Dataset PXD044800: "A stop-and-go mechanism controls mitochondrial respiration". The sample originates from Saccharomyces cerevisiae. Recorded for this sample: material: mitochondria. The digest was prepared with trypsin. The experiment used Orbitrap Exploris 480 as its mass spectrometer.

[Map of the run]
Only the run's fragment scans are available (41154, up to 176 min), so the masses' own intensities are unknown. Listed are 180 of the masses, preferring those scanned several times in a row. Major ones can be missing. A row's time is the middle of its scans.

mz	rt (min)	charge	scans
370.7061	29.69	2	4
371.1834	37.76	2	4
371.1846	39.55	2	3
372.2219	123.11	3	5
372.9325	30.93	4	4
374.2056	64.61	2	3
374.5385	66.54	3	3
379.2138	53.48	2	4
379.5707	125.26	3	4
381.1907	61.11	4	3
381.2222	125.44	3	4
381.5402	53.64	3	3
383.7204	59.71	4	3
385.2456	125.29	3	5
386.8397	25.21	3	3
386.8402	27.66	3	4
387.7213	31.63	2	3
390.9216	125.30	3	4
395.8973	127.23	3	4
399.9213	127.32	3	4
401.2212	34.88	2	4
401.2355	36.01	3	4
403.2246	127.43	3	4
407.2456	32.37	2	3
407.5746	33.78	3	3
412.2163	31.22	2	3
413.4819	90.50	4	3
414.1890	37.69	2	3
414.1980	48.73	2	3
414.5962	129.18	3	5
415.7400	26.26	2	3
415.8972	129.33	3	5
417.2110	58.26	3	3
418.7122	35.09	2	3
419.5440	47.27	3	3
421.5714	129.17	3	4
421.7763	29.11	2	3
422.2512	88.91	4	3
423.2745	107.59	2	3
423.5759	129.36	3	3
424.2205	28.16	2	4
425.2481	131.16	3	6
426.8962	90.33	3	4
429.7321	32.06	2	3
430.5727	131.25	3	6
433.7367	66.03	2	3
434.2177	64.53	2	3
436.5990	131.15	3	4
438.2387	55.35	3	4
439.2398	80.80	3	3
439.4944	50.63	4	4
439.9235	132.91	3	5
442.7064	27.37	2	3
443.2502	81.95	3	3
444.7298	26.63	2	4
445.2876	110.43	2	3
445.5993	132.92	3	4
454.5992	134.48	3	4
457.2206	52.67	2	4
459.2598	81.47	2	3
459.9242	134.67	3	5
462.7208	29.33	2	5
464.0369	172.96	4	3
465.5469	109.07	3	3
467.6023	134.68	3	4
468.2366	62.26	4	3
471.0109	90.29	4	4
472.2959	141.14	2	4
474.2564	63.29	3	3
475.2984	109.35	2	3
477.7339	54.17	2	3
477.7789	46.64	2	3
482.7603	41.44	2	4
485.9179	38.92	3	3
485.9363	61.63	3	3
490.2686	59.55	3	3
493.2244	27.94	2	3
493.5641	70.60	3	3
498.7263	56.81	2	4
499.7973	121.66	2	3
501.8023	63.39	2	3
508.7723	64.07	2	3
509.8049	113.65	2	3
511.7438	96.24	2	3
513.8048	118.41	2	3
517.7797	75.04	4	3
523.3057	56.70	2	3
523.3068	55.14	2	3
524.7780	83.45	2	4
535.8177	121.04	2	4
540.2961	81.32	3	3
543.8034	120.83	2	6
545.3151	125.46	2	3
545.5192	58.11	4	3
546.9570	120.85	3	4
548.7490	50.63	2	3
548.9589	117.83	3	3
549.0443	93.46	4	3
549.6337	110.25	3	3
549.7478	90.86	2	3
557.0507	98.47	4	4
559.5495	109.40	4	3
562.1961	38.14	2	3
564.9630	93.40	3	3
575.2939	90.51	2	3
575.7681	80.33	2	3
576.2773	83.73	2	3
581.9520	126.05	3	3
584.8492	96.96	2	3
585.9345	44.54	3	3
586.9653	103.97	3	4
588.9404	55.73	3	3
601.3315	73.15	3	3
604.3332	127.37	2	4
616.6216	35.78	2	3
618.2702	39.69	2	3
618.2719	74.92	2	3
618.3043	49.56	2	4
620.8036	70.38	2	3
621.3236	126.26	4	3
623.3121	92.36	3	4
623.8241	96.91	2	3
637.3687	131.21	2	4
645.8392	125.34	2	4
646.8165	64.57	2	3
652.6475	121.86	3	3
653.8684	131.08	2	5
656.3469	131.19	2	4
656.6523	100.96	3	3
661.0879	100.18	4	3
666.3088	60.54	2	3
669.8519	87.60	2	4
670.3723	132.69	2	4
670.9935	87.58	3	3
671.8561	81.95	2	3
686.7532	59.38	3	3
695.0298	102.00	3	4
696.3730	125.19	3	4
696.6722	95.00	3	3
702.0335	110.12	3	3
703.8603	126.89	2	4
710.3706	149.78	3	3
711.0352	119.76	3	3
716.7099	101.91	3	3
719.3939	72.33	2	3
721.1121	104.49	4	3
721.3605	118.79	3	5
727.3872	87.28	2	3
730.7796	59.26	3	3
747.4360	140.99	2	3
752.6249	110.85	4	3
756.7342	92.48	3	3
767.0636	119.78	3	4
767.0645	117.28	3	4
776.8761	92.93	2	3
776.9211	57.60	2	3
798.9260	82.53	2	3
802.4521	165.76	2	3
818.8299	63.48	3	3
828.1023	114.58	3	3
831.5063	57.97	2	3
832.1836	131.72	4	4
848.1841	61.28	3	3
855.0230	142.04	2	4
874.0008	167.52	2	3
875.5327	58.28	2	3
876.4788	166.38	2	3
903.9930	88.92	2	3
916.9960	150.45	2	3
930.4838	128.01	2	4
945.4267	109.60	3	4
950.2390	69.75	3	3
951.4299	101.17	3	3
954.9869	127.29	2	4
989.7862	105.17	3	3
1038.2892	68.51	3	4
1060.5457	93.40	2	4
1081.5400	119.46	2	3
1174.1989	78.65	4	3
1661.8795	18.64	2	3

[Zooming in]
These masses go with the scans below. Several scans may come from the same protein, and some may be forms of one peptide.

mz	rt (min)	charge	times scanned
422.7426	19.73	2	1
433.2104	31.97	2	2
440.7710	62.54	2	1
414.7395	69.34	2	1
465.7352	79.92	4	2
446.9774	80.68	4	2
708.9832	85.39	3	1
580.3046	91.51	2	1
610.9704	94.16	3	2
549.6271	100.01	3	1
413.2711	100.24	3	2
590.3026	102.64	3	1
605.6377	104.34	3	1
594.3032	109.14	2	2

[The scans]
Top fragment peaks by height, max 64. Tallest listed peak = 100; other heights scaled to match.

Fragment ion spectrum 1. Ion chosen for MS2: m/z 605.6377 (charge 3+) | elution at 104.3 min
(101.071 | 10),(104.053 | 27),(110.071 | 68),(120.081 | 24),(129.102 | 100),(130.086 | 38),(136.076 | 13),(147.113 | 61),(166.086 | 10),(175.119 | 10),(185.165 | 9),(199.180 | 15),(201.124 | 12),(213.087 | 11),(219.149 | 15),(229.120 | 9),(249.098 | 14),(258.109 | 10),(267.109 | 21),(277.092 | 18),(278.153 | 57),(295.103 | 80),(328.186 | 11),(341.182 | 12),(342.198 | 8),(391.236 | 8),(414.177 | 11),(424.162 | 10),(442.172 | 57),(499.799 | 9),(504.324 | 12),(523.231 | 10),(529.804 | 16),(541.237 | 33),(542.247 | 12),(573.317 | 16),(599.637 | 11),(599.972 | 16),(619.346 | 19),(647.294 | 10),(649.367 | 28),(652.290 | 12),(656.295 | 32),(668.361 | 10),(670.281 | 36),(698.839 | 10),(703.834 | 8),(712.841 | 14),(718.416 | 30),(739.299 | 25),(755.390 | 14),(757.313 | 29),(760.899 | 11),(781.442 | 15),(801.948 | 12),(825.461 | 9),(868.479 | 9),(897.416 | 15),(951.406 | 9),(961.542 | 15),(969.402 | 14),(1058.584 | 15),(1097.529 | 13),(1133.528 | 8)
Peptide candidates:
* [+27.9949]-EHFVESPDKVDLIMK [85%]
* another sequence or form [15%]
Peak annotations: [(129.102, "y_1-H2O"), (295.103, "b_2"), (110.071, "immonium H"), (147.113, "y_1"), (442.172, "b_3"), (278.153, "y_2"), (130.086, "y_1-NH3"), (670.281, "b_5"), (541.237, "b_4"), (656.295, "b_11^2"), (718.416, "y_6"), (757.313, "b_6"), (104.053, "immonium M"), (739.299, "b_6-H2O"), (120.081, "immonium F"), (267.109, "a_2"), (619.346, "y_5"), (277.092, "b_2-H2O"), (599.972, "prec-NH3^3"), (529.804, "y_9^2"), (573.317, "y_10^2"), (961.542, "y_8"), (1058.584, "y_9"), (969.402, "b_8"), (712.841, "b_12^2"), (201.124, "VE-CO internal"), (504.324, "y_4"), (341.182, "PDK internal"), (599.637, "prec-H2O^3"), (414.177, "a_3"), (328.186, "VDL internal"), (213.087, "PD internal"), (760.899, "y_13^2"), (523.231, "b_4-H2O"), (668.361, "PDKVDL internal"), (647.294, "b_11-H2O^2"), (424.162, "b_3-H2O"), (229.120, "VE internal"), (703.834, "b_12-H2O^2"), (391.236, "y_3")]

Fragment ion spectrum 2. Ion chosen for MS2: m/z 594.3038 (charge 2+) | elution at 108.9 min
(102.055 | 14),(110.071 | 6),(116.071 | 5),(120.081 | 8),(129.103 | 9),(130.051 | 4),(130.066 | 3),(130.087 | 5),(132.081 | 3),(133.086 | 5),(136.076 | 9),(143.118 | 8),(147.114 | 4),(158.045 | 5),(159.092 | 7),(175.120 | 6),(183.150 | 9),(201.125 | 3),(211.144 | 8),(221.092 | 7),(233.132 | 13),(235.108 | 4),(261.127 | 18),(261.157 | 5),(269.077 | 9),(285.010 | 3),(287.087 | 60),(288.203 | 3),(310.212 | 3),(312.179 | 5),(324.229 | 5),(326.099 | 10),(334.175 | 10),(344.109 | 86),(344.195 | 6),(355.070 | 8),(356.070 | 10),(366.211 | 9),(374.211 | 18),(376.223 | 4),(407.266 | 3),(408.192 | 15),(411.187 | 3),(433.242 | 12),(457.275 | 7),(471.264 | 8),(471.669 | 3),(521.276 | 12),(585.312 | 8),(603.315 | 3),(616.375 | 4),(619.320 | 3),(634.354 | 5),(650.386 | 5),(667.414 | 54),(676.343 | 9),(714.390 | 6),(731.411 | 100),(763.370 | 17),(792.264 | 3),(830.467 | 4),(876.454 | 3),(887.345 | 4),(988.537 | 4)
Peptide candidates:
* [+27.9949]-EEGIPLLM[+15.9949]NK [90%]
Peak annotations: [(731.411, "y_6"), (344.109, "b_3"), (287.087, "b_2"), (667.414, "y_6-CH4SO"), (261.127, "LM[+15.9949] internal"), (374.211, "LLM[+15.9949] internal"), (408.192, "y_3"), (102.055, "immonium E"), (233.132, "LM[+15.9949]-CO internal"), (521.276, "y_4"), (326.099, "b_3-H2O"), (366.211, "y_6^2"), (129.103, "y_1-H2O"), (183.150, "IP-CO internal"), (269.077, "b_2-H2O"), (471.264, "PLLM[+15.9949] internal"), (211.144, "IP internal"), (457.275, "y_4-CH4SO"), (344.195, "y_3-CH4SO"), (714.390, "y_6-NH3"), (261.157, "y_2"), (130.087, "y_1-NH3"), (158.045, "b_1"), (634.354, "y_5"), (324.229, "IPL internal"), (147.114, "y_1"), (130.051, "a_1")]

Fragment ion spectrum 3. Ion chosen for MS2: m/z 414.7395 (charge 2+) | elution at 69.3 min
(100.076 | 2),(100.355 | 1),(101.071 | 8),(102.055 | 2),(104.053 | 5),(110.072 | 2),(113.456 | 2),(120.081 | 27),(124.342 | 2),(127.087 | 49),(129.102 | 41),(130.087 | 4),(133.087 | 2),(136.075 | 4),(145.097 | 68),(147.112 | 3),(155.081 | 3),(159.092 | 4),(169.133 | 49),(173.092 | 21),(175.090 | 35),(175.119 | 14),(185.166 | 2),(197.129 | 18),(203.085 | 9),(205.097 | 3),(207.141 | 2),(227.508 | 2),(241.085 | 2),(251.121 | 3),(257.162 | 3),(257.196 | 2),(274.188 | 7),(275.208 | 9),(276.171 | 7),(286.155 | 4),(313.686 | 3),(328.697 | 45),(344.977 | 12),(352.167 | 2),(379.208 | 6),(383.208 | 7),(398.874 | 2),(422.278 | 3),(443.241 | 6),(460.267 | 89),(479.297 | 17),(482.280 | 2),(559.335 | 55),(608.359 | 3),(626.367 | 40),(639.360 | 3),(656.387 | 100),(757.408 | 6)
Peptide candidates:
* TAPVWVR [99%]
Peak annotations: [(656.387, "y_5"), (460.267, "y_3"), (145.097, "a_2"), (559.335, "y_4"), (169.133, "PV-CO internal"), (328.697, "y_5^2"), (173.092, "b_2"), (197.129, "PV internal"), (175.119, "y_1"), (383.208, "PVW internal"), (274.188, "y_2"), (443.241, "y_3-NH3"), (286.155, "VW internal"), (159.092, "immonium W"), (257.162, "y_2-NH3"), (639.360, "y_5-NH3"), (155.081, "b_2-H2O")]
Probable second peptide in the scan: AMFGFKK, 2+, precursor 414.72. Ions: y_1 147.112, b_2 203.085, y_2 275.208, y_3 422.278, y_4 479.297, y_5 626.367, y_6 757.408

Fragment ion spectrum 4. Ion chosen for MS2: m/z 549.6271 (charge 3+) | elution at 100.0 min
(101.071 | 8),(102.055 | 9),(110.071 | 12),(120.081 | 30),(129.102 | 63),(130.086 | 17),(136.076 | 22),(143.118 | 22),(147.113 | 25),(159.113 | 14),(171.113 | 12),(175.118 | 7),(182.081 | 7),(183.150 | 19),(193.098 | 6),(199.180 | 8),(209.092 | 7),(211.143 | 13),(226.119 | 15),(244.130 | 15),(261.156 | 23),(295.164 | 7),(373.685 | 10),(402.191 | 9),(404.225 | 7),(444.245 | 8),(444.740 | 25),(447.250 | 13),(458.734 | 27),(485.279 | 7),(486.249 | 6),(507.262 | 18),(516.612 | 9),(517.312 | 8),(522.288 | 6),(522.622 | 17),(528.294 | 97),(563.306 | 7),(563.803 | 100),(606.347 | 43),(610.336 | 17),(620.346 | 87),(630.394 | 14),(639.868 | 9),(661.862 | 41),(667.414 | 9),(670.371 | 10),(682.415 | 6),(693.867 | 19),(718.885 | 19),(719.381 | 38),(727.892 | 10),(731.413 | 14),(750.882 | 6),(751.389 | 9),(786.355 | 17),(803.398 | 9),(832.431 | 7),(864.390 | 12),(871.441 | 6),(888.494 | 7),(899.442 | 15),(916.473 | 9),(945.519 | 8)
Peptide candidates:
* [+27.9949]-FRREEGIPLLM[+15.9949]NK [30%]
* another sequence or form [70%]
Peak annotations: [(563.803, "b_9^2"), (528.294, "prec-CH4SO^3"), (620.346, "b_10^2"), (129.102, "y_1-H2O"), (120.081, "immonium F"), (458.734, "b_7^2"), (147.113, "y_1"), (261.156, "y_2"), (693.867, "b_11^2"), (507.262, "b_8^2"), (786.355, "b_6-NH3"), (130.086, "y_1-NH3"), (899.442, "b_7-NH3"), (244.130, "y_2-NH3"), (731.413, "y_6"), (727.892, "y_12-NH3^2"), (373.685, "b_5^2"), (751.389, "b_12^2 13C"), (402.191, "b_6^2"), (667.414, "y_6-CH4SO"), (102.055, "immonium E"), (916.473, "b_7"), (750.882, "b_12^2")]

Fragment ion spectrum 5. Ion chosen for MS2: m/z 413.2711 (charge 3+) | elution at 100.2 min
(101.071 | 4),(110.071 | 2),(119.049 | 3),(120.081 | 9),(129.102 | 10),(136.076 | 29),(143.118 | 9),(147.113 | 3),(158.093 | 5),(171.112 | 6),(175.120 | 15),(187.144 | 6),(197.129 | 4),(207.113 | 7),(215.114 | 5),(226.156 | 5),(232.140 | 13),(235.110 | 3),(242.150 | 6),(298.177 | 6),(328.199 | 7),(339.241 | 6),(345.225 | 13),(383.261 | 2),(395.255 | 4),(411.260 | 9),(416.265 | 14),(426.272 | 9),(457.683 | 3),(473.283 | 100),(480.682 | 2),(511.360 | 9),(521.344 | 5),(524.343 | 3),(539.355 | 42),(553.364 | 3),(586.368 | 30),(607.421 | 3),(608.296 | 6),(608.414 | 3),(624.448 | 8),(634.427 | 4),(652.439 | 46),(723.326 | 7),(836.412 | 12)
Peptide candidates:
* KPTVLIIGALGR [99%]
Peak annotations: [(473.283, "y_5"), (652.439, "b_6"), (539.355, "b_5"), (586.368, "y_6"), (175.120, "y_1"), (416.265, "y_4"), (232.140, "y_2"), (345.225, "y_3"), (511.360, "a_5"), (411.260, "PTVL internal"), (426.272, "b_4"), (143.118, "IG-CO internal"), (624.448, "a_6"), (328.199, "y_3-NH3"), (298.177, "PTV internal"), (171.112, "IG internal"), (242.150, "IGA internal"), (158.093, "y_1-NH3"), (226.156, "b_2"), (215.114, "y_2-NH3"), (521.344, "b_5-H2O"), (634.427, "b_6-H2O"), (524.343, "PTVLI internal"), (383.261, "b_7^2")]

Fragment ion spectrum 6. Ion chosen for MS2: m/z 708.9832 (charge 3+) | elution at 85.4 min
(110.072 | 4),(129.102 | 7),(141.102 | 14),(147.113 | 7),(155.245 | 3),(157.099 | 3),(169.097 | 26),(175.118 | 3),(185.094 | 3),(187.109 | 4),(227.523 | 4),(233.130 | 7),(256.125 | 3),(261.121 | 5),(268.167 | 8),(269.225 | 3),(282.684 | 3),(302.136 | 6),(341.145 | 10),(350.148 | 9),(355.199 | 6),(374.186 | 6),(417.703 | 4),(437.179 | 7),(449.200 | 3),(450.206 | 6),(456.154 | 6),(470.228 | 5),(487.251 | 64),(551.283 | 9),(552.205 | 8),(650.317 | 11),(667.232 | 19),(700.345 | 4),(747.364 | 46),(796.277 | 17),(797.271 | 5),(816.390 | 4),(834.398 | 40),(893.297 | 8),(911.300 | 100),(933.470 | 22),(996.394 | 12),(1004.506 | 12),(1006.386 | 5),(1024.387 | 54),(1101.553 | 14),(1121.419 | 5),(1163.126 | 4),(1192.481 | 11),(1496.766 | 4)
Peptide candidates:
* [-17.0265]-QTHSDDEDLPAVSPYPNEK [99%]
Peak annotations: [(911.300, "b_8"), (487.251, "y_4"), (1024.387, "b_9"), (747.364, "y_6"), (834.398, "y_7"), (169.097, "PA internal"), (933.470, "y_8"), (667.232, "b_6"), (796.277, "b_7"), (1101.553, "y_10"), (141.102, "PA-CO internal"), (996.394, "a_9"), (1004.506, "y_9"), (650.317, "y_5"), (1192.481, "b_11"), (341.145, "PNE internal"), (350.148, "b_3"), (551.283, "y_10^2"), (893.297, "b_8-H2O"), (268.167, "PAV internal"), (552.205, "b_5"), (437.179, "b_4"), (147.113, "y_1"), (233.130, "PY-CO internal"), (129.102, "y_1-H2O"), (355.199, "PAVS internal"), (456.154, "b_8^2"), (374.186, "y_6^2"), (261.121, "PY internal"), (470.228, "y_4-NH3"), (1006.386, "b_9-H2O"), (187.109, "VS internal"), (417.703, "y_7^2"), (816.390, "y_7-H2O"), (110.072, "immonium H"), (185.094, "a_2")]

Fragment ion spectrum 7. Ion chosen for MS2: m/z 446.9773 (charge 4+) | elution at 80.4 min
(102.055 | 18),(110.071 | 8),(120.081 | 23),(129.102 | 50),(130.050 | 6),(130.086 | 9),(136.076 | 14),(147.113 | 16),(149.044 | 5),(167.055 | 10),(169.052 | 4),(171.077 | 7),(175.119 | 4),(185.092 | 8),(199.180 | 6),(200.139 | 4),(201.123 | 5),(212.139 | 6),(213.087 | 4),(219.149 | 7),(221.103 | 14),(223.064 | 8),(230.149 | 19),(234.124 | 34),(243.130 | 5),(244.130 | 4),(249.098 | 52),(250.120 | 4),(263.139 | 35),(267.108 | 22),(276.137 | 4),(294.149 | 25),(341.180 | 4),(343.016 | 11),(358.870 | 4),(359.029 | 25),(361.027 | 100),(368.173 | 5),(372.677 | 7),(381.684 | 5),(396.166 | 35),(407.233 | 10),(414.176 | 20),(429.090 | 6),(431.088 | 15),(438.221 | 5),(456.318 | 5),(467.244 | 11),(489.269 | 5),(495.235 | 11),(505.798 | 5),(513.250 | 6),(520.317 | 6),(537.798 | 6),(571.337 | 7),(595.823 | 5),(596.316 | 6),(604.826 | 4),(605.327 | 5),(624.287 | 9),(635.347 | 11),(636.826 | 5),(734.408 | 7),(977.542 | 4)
Peptide candidates:
* EHFVES[-18.0106]PDKVDLIM[+15.9949]K [45%]
* EHFVE[-18.0106]SPDKVDLIM[+15.9949]K [45%]
Peak annotations (first sequence): [(249.098, "b_2-H2O"), (129.102, "y_1-H2O"), (396.166, "b_3-H2O"), (294.149, "y_2"), (120.081, "immonium F"), (267.108, "b_2"), (414.176, "b_3"), (230.149, "y_2-CH4SO"), (102.055, "a_1"), (147.113, "y_1"), (495.235, "b_4-H2O"), (635.347, "y_5"), (407.233, "y_3"), (130.086, "y_1-NH3"), (624.287, "b_5-H2O"), (110.071, "immonium H"), (734.408, "y_6"), (537.798, "y_9^2"), (520.317, "y_4"), (513.250, "b_4"), (456.318, "y_4-CH4SO"), (605.327, "y_11-CH4SO^2 13C"), (505.798, "y_9-CH4SO^2"), (489.269, "y_8^2"), (636.826, "y_11^2"), (977.542, "y_8"), (341.180, "PDK internal"), (358.870, "y_9^3"), (604.826, "y_11-CH4SO^2"), (276.137, "y_2-H2O")]

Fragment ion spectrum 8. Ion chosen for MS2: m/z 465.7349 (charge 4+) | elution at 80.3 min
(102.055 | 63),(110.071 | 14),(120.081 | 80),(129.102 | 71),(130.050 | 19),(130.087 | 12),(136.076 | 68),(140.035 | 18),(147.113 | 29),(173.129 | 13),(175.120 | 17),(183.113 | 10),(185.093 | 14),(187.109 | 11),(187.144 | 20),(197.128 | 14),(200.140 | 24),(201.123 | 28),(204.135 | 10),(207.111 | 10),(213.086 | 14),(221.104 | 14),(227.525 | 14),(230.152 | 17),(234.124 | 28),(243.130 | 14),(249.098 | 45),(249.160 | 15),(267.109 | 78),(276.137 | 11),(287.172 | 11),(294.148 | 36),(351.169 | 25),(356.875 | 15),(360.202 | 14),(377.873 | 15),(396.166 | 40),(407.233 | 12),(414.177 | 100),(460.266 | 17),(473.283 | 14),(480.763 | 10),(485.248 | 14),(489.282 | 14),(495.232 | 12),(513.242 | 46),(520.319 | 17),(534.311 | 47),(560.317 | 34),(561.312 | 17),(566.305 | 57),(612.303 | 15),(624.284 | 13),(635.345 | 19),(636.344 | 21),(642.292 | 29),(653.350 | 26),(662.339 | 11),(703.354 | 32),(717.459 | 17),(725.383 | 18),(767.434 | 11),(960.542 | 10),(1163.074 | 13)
Peptide candidates:
* EHFVESPDK[+57.0215]VDLIM[+15.9949]K [70%]
* another sequence or form [30%]
Peak annotations: [(414.177, "b_3"), (120.081, "immonium F"), (267.109, "b_2"), (129.102, "y_1-H2O"), (102.055, "a_1"), (566.305, "y_9^2"), (534.311, "y_9-CH4SO^2"), (513.242, "b_4"), (249.098, "b_2-H2O"), (396.166, "b_3-H2O"), (294.148, "y_2"), (642.292, "b_5"), (147.113, "y_1"), (635.345, "y_5"), (725.383, "PDK[+57.0215]VDL internal"), (460.266, "y_7^2"), (230.152, "y_2-CH4SO"), (520.319, "y_4"), (612.303, "PDK[+57.0215]VD internal"), (377.873, "y_9^3"), (485.248, "a_4"), (213.086, "PD internal"), (110.071, "immonium H"), (185.093, "SP internal"), (624.284, "b_5-H2O"), (407.233, "y_3"), (495.232, "b_4-H2O"), (130.087, "y_1-NH3"), (276.137, "y_2-H2O")]

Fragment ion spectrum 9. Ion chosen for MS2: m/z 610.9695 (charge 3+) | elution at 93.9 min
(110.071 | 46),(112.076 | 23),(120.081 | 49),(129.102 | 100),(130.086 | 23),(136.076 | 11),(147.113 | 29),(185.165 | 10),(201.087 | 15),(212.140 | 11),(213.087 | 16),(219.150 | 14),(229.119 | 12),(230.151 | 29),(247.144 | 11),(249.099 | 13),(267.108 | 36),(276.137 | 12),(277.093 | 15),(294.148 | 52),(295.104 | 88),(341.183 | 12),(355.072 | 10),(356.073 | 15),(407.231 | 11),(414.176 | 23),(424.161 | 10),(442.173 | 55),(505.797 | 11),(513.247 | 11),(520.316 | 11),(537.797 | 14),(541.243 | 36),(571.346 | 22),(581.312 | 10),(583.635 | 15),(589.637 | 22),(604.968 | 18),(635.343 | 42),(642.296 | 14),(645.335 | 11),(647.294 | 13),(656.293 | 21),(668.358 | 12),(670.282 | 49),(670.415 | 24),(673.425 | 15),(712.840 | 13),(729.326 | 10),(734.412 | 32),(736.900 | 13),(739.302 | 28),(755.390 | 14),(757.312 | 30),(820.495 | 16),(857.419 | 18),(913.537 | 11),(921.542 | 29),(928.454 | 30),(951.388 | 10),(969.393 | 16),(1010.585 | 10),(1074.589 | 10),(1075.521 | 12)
Against scan 1, this peptide measures about 16.00 Da heavier. Shared peaks include that scan's b_3, b_4, b_5, b_6, b_8, b_11^2, b_12^2 and y_1. Moved by the same mass: that scan's y_2 to 294.148, y_3 to 407.231, y_4 to 520.316, y_5 to 635.343, y_6 to 734.412.
Peptide candidates:
* [+27.9949]-EHFVESPDKVDLIM[+15.9949]K [80%]
* another sequence or form [20%]
Peak annotations: [(129.102, "y_1-H2O"), (295.104, "b_2"), (442.173, "b_3"), (294.148, "y_2"), (670.282, "b_5"), (120.081, "immonium F"), (110.071, "immonium H"), (635.343, "y_5"), (267.108, "a_2"), (541.243, "b_4"), (734.412, "y_6"), (757.312, "b_6"), (147.113, "y_1"), (230.151, "y_2-CH4SO"), (739.302, "b_6-H2O"), (670.415, "y_6-CH4SO"), (130.086, "y_1-NH3"), (414.176, "a_3"), (589.637, "prec-CH4SO^3"), (571.346, "y_5-CH4SO"), (656.293, "b_11^2"), (604.968, "prec-H2O^3"), (969.393, "b_8"), (213.087, "PD internal"), (277.093, "b_2-H2O"), (537.797, "y_9^2"), (219.150, "FV-CO internal"), (647.294, "b_11-H2O^2"), (712.840, "b_12^2"), (229.119, "VE internal"), (341.183, "PDK internal"), (276.137, "y_2-H2O"), (668.358, "PDKVDL internal"), (513.247, "a_4"), (505.797, "y_9-CH4SO^2"), (520.316, "y_4"), (407.231, "y_3"), (913.537, "y_8-CH4SO"), (247.144, "FV internal"), (581.312, "y_10^2"), (951.388, "b_8-H2O"), (1074.589, "y_9"), (1010.585, "y_9-CH4SO"), (424.161, "b_3-H2O")]

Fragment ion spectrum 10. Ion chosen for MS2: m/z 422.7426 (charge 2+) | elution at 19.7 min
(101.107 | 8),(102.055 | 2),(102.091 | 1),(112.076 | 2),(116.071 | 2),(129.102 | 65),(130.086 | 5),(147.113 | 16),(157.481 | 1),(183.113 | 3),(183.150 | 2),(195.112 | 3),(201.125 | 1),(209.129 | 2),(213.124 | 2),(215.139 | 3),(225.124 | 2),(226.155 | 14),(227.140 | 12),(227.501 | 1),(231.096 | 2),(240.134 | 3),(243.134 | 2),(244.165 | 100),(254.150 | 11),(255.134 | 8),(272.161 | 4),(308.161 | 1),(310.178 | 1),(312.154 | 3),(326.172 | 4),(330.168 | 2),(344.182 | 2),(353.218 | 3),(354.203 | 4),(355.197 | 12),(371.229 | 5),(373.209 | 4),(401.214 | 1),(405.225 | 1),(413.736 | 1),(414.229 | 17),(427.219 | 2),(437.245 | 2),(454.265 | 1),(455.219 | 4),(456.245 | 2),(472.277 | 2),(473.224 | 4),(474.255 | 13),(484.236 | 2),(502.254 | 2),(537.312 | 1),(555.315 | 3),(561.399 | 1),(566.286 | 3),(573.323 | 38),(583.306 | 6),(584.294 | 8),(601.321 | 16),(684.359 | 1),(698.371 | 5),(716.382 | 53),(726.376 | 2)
Peptide candidates: no peptide assigned

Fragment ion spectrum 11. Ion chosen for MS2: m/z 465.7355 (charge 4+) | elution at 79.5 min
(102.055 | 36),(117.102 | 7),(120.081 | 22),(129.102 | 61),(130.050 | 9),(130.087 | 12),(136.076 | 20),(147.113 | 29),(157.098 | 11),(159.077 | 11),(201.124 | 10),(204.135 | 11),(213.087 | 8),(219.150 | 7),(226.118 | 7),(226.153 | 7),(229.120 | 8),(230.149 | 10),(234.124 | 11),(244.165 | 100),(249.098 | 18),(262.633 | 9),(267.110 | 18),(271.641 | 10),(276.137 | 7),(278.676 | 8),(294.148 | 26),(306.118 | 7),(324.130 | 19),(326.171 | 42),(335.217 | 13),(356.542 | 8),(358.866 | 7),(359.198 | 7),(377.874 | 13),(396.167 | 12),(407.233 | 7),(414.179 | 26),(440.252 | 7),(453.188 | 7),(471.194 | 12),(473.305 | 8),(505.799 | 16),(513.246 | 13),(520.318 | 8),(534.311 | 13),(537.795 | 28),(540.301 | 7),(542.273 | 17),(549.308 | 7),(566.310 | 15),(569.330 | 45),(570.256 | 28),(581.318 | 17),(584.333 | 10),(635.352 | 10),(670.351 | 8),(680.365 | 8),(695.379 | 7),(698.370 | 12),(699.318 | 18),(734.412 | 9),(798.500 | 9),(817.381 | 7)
Peptide candidates:
* EHFVE[+57.0215]SPDKVDLIM[+15.9949]K [55%]
* EHFVESPDK[+57.0215]VDLIM[+15.9949]K [10%]
* another sequence or form [35%]
Peak annotations (first sequence): [(129.102, "y_1-H2O"), (102.055, "a_1"), (147.113, "y_1"), (537.795, "y_9^2"), (414.179, "b_3"), (294.148, "y_2"), (120.081, "immonium F"), (267.110, "b_2"), (249.098, "b_2-H2O"), (699.318, "b_5"), (581.318, "y_10^2"), (505.799, "y_9-CH4SO^2"), (513.246, "b_4"), (396.167, "b_3-H2O"), (130.087, "y_1-NH3"), (230.149, "y_2-CH4SO"), (635.352, "y_5"), (734.412, "y_6"), (520.318, "y_4"), (359.198, "y_6-NH3^2"), (358.866, "y_9^3"), (440.252, "PDKV internal"), (407.233, "y_3"), (276.137, "y_2-H2O")]

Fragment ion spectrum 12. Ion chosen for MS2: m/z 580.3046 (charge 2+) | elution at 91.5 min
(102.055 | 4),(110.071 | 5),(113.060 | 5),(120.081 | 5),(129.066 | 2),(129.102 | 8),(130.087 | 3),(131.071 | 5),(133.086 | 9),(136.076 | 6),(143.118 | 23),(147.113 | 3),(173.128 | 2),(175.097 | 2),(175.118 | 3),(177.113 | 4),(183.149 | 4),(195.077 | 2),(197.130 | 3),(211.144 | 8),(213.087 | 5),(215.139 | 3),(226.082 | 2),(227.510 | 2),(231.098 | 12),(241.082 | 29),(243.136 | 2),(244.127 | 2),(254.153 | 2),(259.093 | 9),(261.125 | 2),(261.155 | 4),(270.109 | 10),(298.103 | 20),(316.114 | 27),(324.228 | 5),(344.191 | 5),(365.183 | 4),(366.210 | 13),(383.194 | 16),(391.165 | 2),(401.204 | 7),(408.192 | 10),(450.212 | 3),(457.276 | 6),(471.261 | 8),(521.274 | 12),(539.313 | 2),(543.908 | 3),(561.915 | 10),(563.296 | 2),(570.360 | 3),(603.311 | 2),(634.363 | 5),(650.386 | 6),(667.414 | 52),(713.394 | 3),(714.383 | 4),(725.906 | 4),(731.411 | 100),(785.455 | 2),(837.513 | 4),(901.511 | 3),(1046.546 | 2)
Relative to scan 2, the neutral mass is about 28.00 Da lighter. The peaks in common include that scan's y_1, y_2, y_3, y_4, y_5, y_6 and y_6^2. Moved by the same mass: scan 2's b_2 to 259.093, b_3 to 316.114.
Peptide candidates:
* EEGIPLLM[+15.9949]NK [99%]
Peak annotations: [(731.411, "y_6"), (667.414, "y_6-CH4SO"), (241.082, "b_2-H2O"), (316.114, "b_3"), (298.103, "b_3-H2O"), (366.210, "y_6^2"), (231.098, "a_2"), (521.274, "y_4"), (408.192, "y_3"), (259.093, "b_2"), (471.261, "PLLM[+15.9949] internal"), (129.102, "y_1-H2O"), (211.144, "IP internal"), (457.276, "y_4-CH4SO"), (344.191, "y_3-CH4SO"), (324.228, "IPL internal"), (634.363, "y_5"), (261.155, "y_2"), (102.055, "a_1"), (183.149, "IP-CO internal"), (714.383, "y_6-NH3"), (147.113, "y_1"), (901.511, "y_8"), (130.087, "y_1-NH3"), (570.360, "y_5-CH4SO"), (261.125, "LM[+15.9949] internal"), (244.127, "y_2-NH3"), (391.165, "y_3-NH3")]

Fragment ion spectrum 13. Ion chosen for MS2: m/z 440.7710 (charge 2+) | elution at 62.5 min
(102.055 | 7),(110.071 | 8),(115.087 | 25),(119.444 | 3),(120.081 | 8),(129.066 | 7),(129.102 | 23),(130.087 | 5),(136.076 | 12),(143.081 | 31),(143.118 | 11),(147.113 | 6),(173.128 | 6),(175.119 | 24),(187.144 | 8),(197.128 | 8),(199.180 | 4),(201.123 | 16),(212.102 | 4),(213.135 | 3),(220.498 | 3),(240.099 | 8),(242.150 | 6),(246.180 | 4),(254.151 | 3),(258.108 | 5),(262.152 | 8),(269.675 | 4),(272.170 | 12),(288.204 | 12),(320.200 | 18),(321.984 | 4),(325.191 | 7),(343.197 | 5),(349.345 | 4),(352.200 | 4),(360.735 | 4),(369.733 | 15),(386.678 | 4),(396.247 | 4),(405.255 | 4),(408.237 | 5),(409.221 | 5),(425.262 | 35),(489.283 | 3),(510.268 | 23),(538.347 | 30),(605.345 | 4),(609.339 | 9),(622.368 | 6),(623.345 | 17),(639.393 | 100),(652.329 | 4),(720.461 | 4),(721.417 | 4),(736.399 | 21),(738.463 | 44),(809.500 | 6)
Peptide candidates:
* AAVTLHLR [99%]
Peak annotations: [(639.393, "y_5"), (738.463, "y_6"), (425.262, "y_3"), (143.081, "b_2"), (538.347, "y_4"), (115.087, "a_2"), (175.119, "y_1"), (320.200, "y_5^2"), (201.123, "VT internal"), (369.733, "y_6^2"), (288.204, "y_2"), (110.071, "immonium H"), (325.191, "b_4-H2O"), (809.500, "y_7"), (622.368, "y_5-NH3"), (173.128, "VT-CO internal"), (242.150, "b_3"), (408.237, "y_3-NH3"), (343.197, "b_4"), (352.200, "TLH internal"), (405.255, "y_7^2"), (269.675, "y_4^2"), (396.247, "y_7-H2O^2")]

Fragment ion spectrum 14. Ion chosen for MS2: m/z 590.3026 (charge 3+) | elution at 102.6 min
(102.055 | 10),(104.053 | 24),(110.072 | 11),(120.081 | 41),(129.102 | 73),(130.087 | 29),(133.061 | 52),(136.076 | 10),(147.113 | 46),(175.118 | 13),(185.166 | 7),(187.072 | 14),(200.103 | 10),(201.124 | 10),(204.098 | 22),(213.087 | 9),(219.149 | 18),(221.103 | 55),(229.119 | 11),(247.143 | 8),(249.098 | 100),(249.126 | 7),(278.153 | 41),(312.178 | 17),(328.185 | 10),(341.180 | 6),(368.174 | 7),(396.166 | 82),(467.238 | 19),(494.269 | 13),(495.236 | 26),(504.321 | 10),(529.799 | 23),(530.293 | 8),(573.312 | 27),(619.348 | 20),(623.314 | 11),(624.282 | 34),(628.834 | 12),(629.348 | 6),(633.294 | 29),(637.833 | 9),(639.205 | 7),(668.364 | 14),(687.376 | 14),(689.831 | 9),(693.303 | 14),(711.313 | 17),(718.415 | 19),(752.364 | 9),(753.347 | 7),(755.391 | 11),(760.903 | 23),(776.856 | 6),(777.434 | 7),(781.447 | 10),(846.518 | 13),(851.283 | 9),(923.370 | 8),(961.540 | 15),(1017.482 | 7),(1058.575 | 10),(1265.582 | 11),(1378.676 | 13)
Compared with scan 1, the neutral mass is about 46.01 Da lighter. The peaks in common include that scan's y_4, y_5, y_6, y_8, y_9, y_9^2, y_10^2 and y_13^2. Shifted by that mass: that scan's b_2 to 249.098, b_3 to 396.166, b_4 to 495.236, b_5 to 624.282, b_6 to 711.313.
Peptide candidates:
* [-18.0106]-EHFVESPDKVDLIMK [75%]
* another sequence or form [25%]
Peak annotations: [(249.098, "b_2"), (396.166, "b_3"), (129.102, "y_1-H2O"), (221.103, "a_2"), (147.113, "y_1"), (120.081, "immonium F"), (278.153, "y_2"), (624.282, "b_5"), (130.087, "y_1-NH3"), (633.294, "b_11^2"), (573.312, "y_10^2"), (495.236, "b_4"), (104.053, "immonium M"), (760.903, "y_13^2"), (529.799, "y_9^2"), (619.348, "y_5"), (718.415, "y_6"), (467.238, "a_4"), (219.149, "FV-CO internal"), (711.313, "b_6"), (961.540, "y_8"), (668.364, "PDKVDL internal"), (693.303, "b_6-H2O"), (687.376, "y_12^2"), (846.518, "y_7"), (1378.676, "b_12"), (628.834, "y_11-H2O^2"), (110.072, "immonium H"), (1265.582, "b_11"), (229.119, "VE internal"), (1058.575, "y_9"), (201.124, "VE-CO internal"), (504.321, "y_4"), (328.185, "VDL internal"), (102.055, "immonium E"), (213.087, "PD internal"), (689.831, "b_12^2"), (637.833, "y_11^2"), (247.143, "FV internal"), (368.174, "a_3"), (341.180, "PDK internal")]

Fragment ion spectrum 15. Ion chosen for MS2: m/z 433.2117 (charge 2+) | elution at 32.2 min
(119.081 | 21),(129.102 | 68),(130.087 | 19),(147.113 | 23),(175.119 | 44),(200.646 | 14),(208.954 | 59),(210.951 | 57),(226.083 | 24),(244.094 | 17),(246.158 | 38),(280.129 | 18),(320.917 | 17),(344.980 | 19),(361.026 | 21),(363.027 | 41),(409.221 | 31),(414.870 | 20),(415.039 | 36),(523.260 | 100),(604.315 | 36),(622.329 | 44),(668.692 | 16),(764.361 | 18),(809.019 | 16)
Peptide candidates:
* ENVNYAR [99%]
Peak annotations: [(523.260, "y_4"), (622.329, "y_5"), (175.119, "y_1"), (246.158, "y_2"), (409.221, "y_3"), (226.083, "b_2-H2O"), (244.094, "b_2")]

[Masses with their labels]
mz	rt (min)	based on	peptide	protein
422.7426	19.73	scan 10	unassigned	-
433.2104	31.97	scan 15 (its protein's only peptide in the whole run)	ENVNYAR	LAM4 (rests on one peptide)
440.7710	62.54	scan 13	AAVTLHLR	LYS1
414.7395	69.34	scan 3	TAPVWVR	LYS1
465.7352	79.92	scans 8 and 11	EHFVESPDK[+57.0215]VDLIM[+15.9949]K (uncertain)	PDH1, if the peptide is right
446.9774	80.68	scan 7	EHFVES[-18.0106]PDKVDLIM[+15.9949]K (site uncertain)	PDH1
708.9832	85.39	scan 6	[-17.0265]-QTHSDDEDLPAVSPYPNEK	LYS1
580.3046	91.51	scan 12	EEGIPLLM[+15.9949]NK	PDH1
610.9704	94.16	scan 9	[+27.9949]-EHFVESPDKVDLIM[+15.9949]K (uncertain)	PDH1, if the peptide is right
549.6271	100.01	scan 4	[+27.9949]-FRREEGIPLLM[+15.9949]NK (only a guess)	PDH1, if the peptide is right
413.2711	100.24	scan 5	KPTVLIIGALGR	LYS1
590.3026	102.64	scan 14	[-18.0106]-EHFVESPDKVDLIMK (uncertain)	PDH1, if the peptide is right
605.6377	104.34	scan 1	[+27.9949]-EHFVESPDKVDLIMK	PDH1
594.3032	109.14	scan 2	[+27.9949]-EEGIPLLM[+15.9949]NK	PDH1

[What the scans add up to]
- Scans 1, 2, 7 and 12: 2 peptides of Probable 2-methylcitrate dehydratase (PDH1, Q12428). These scans cover residues 464-473 and 480-494 of its 516 residues. Scans 4, 8, 9, 11 and 14 may belong here too.
- Scans 3, 5, 6 and 13: 4 peptides of Saccharopine dehydrogenase [NAD(+), L-lysine-forming] (LYS1, P38998). These scans cover residues 2-9, 155-173, 193-204 and 349-355 of its 373 residues.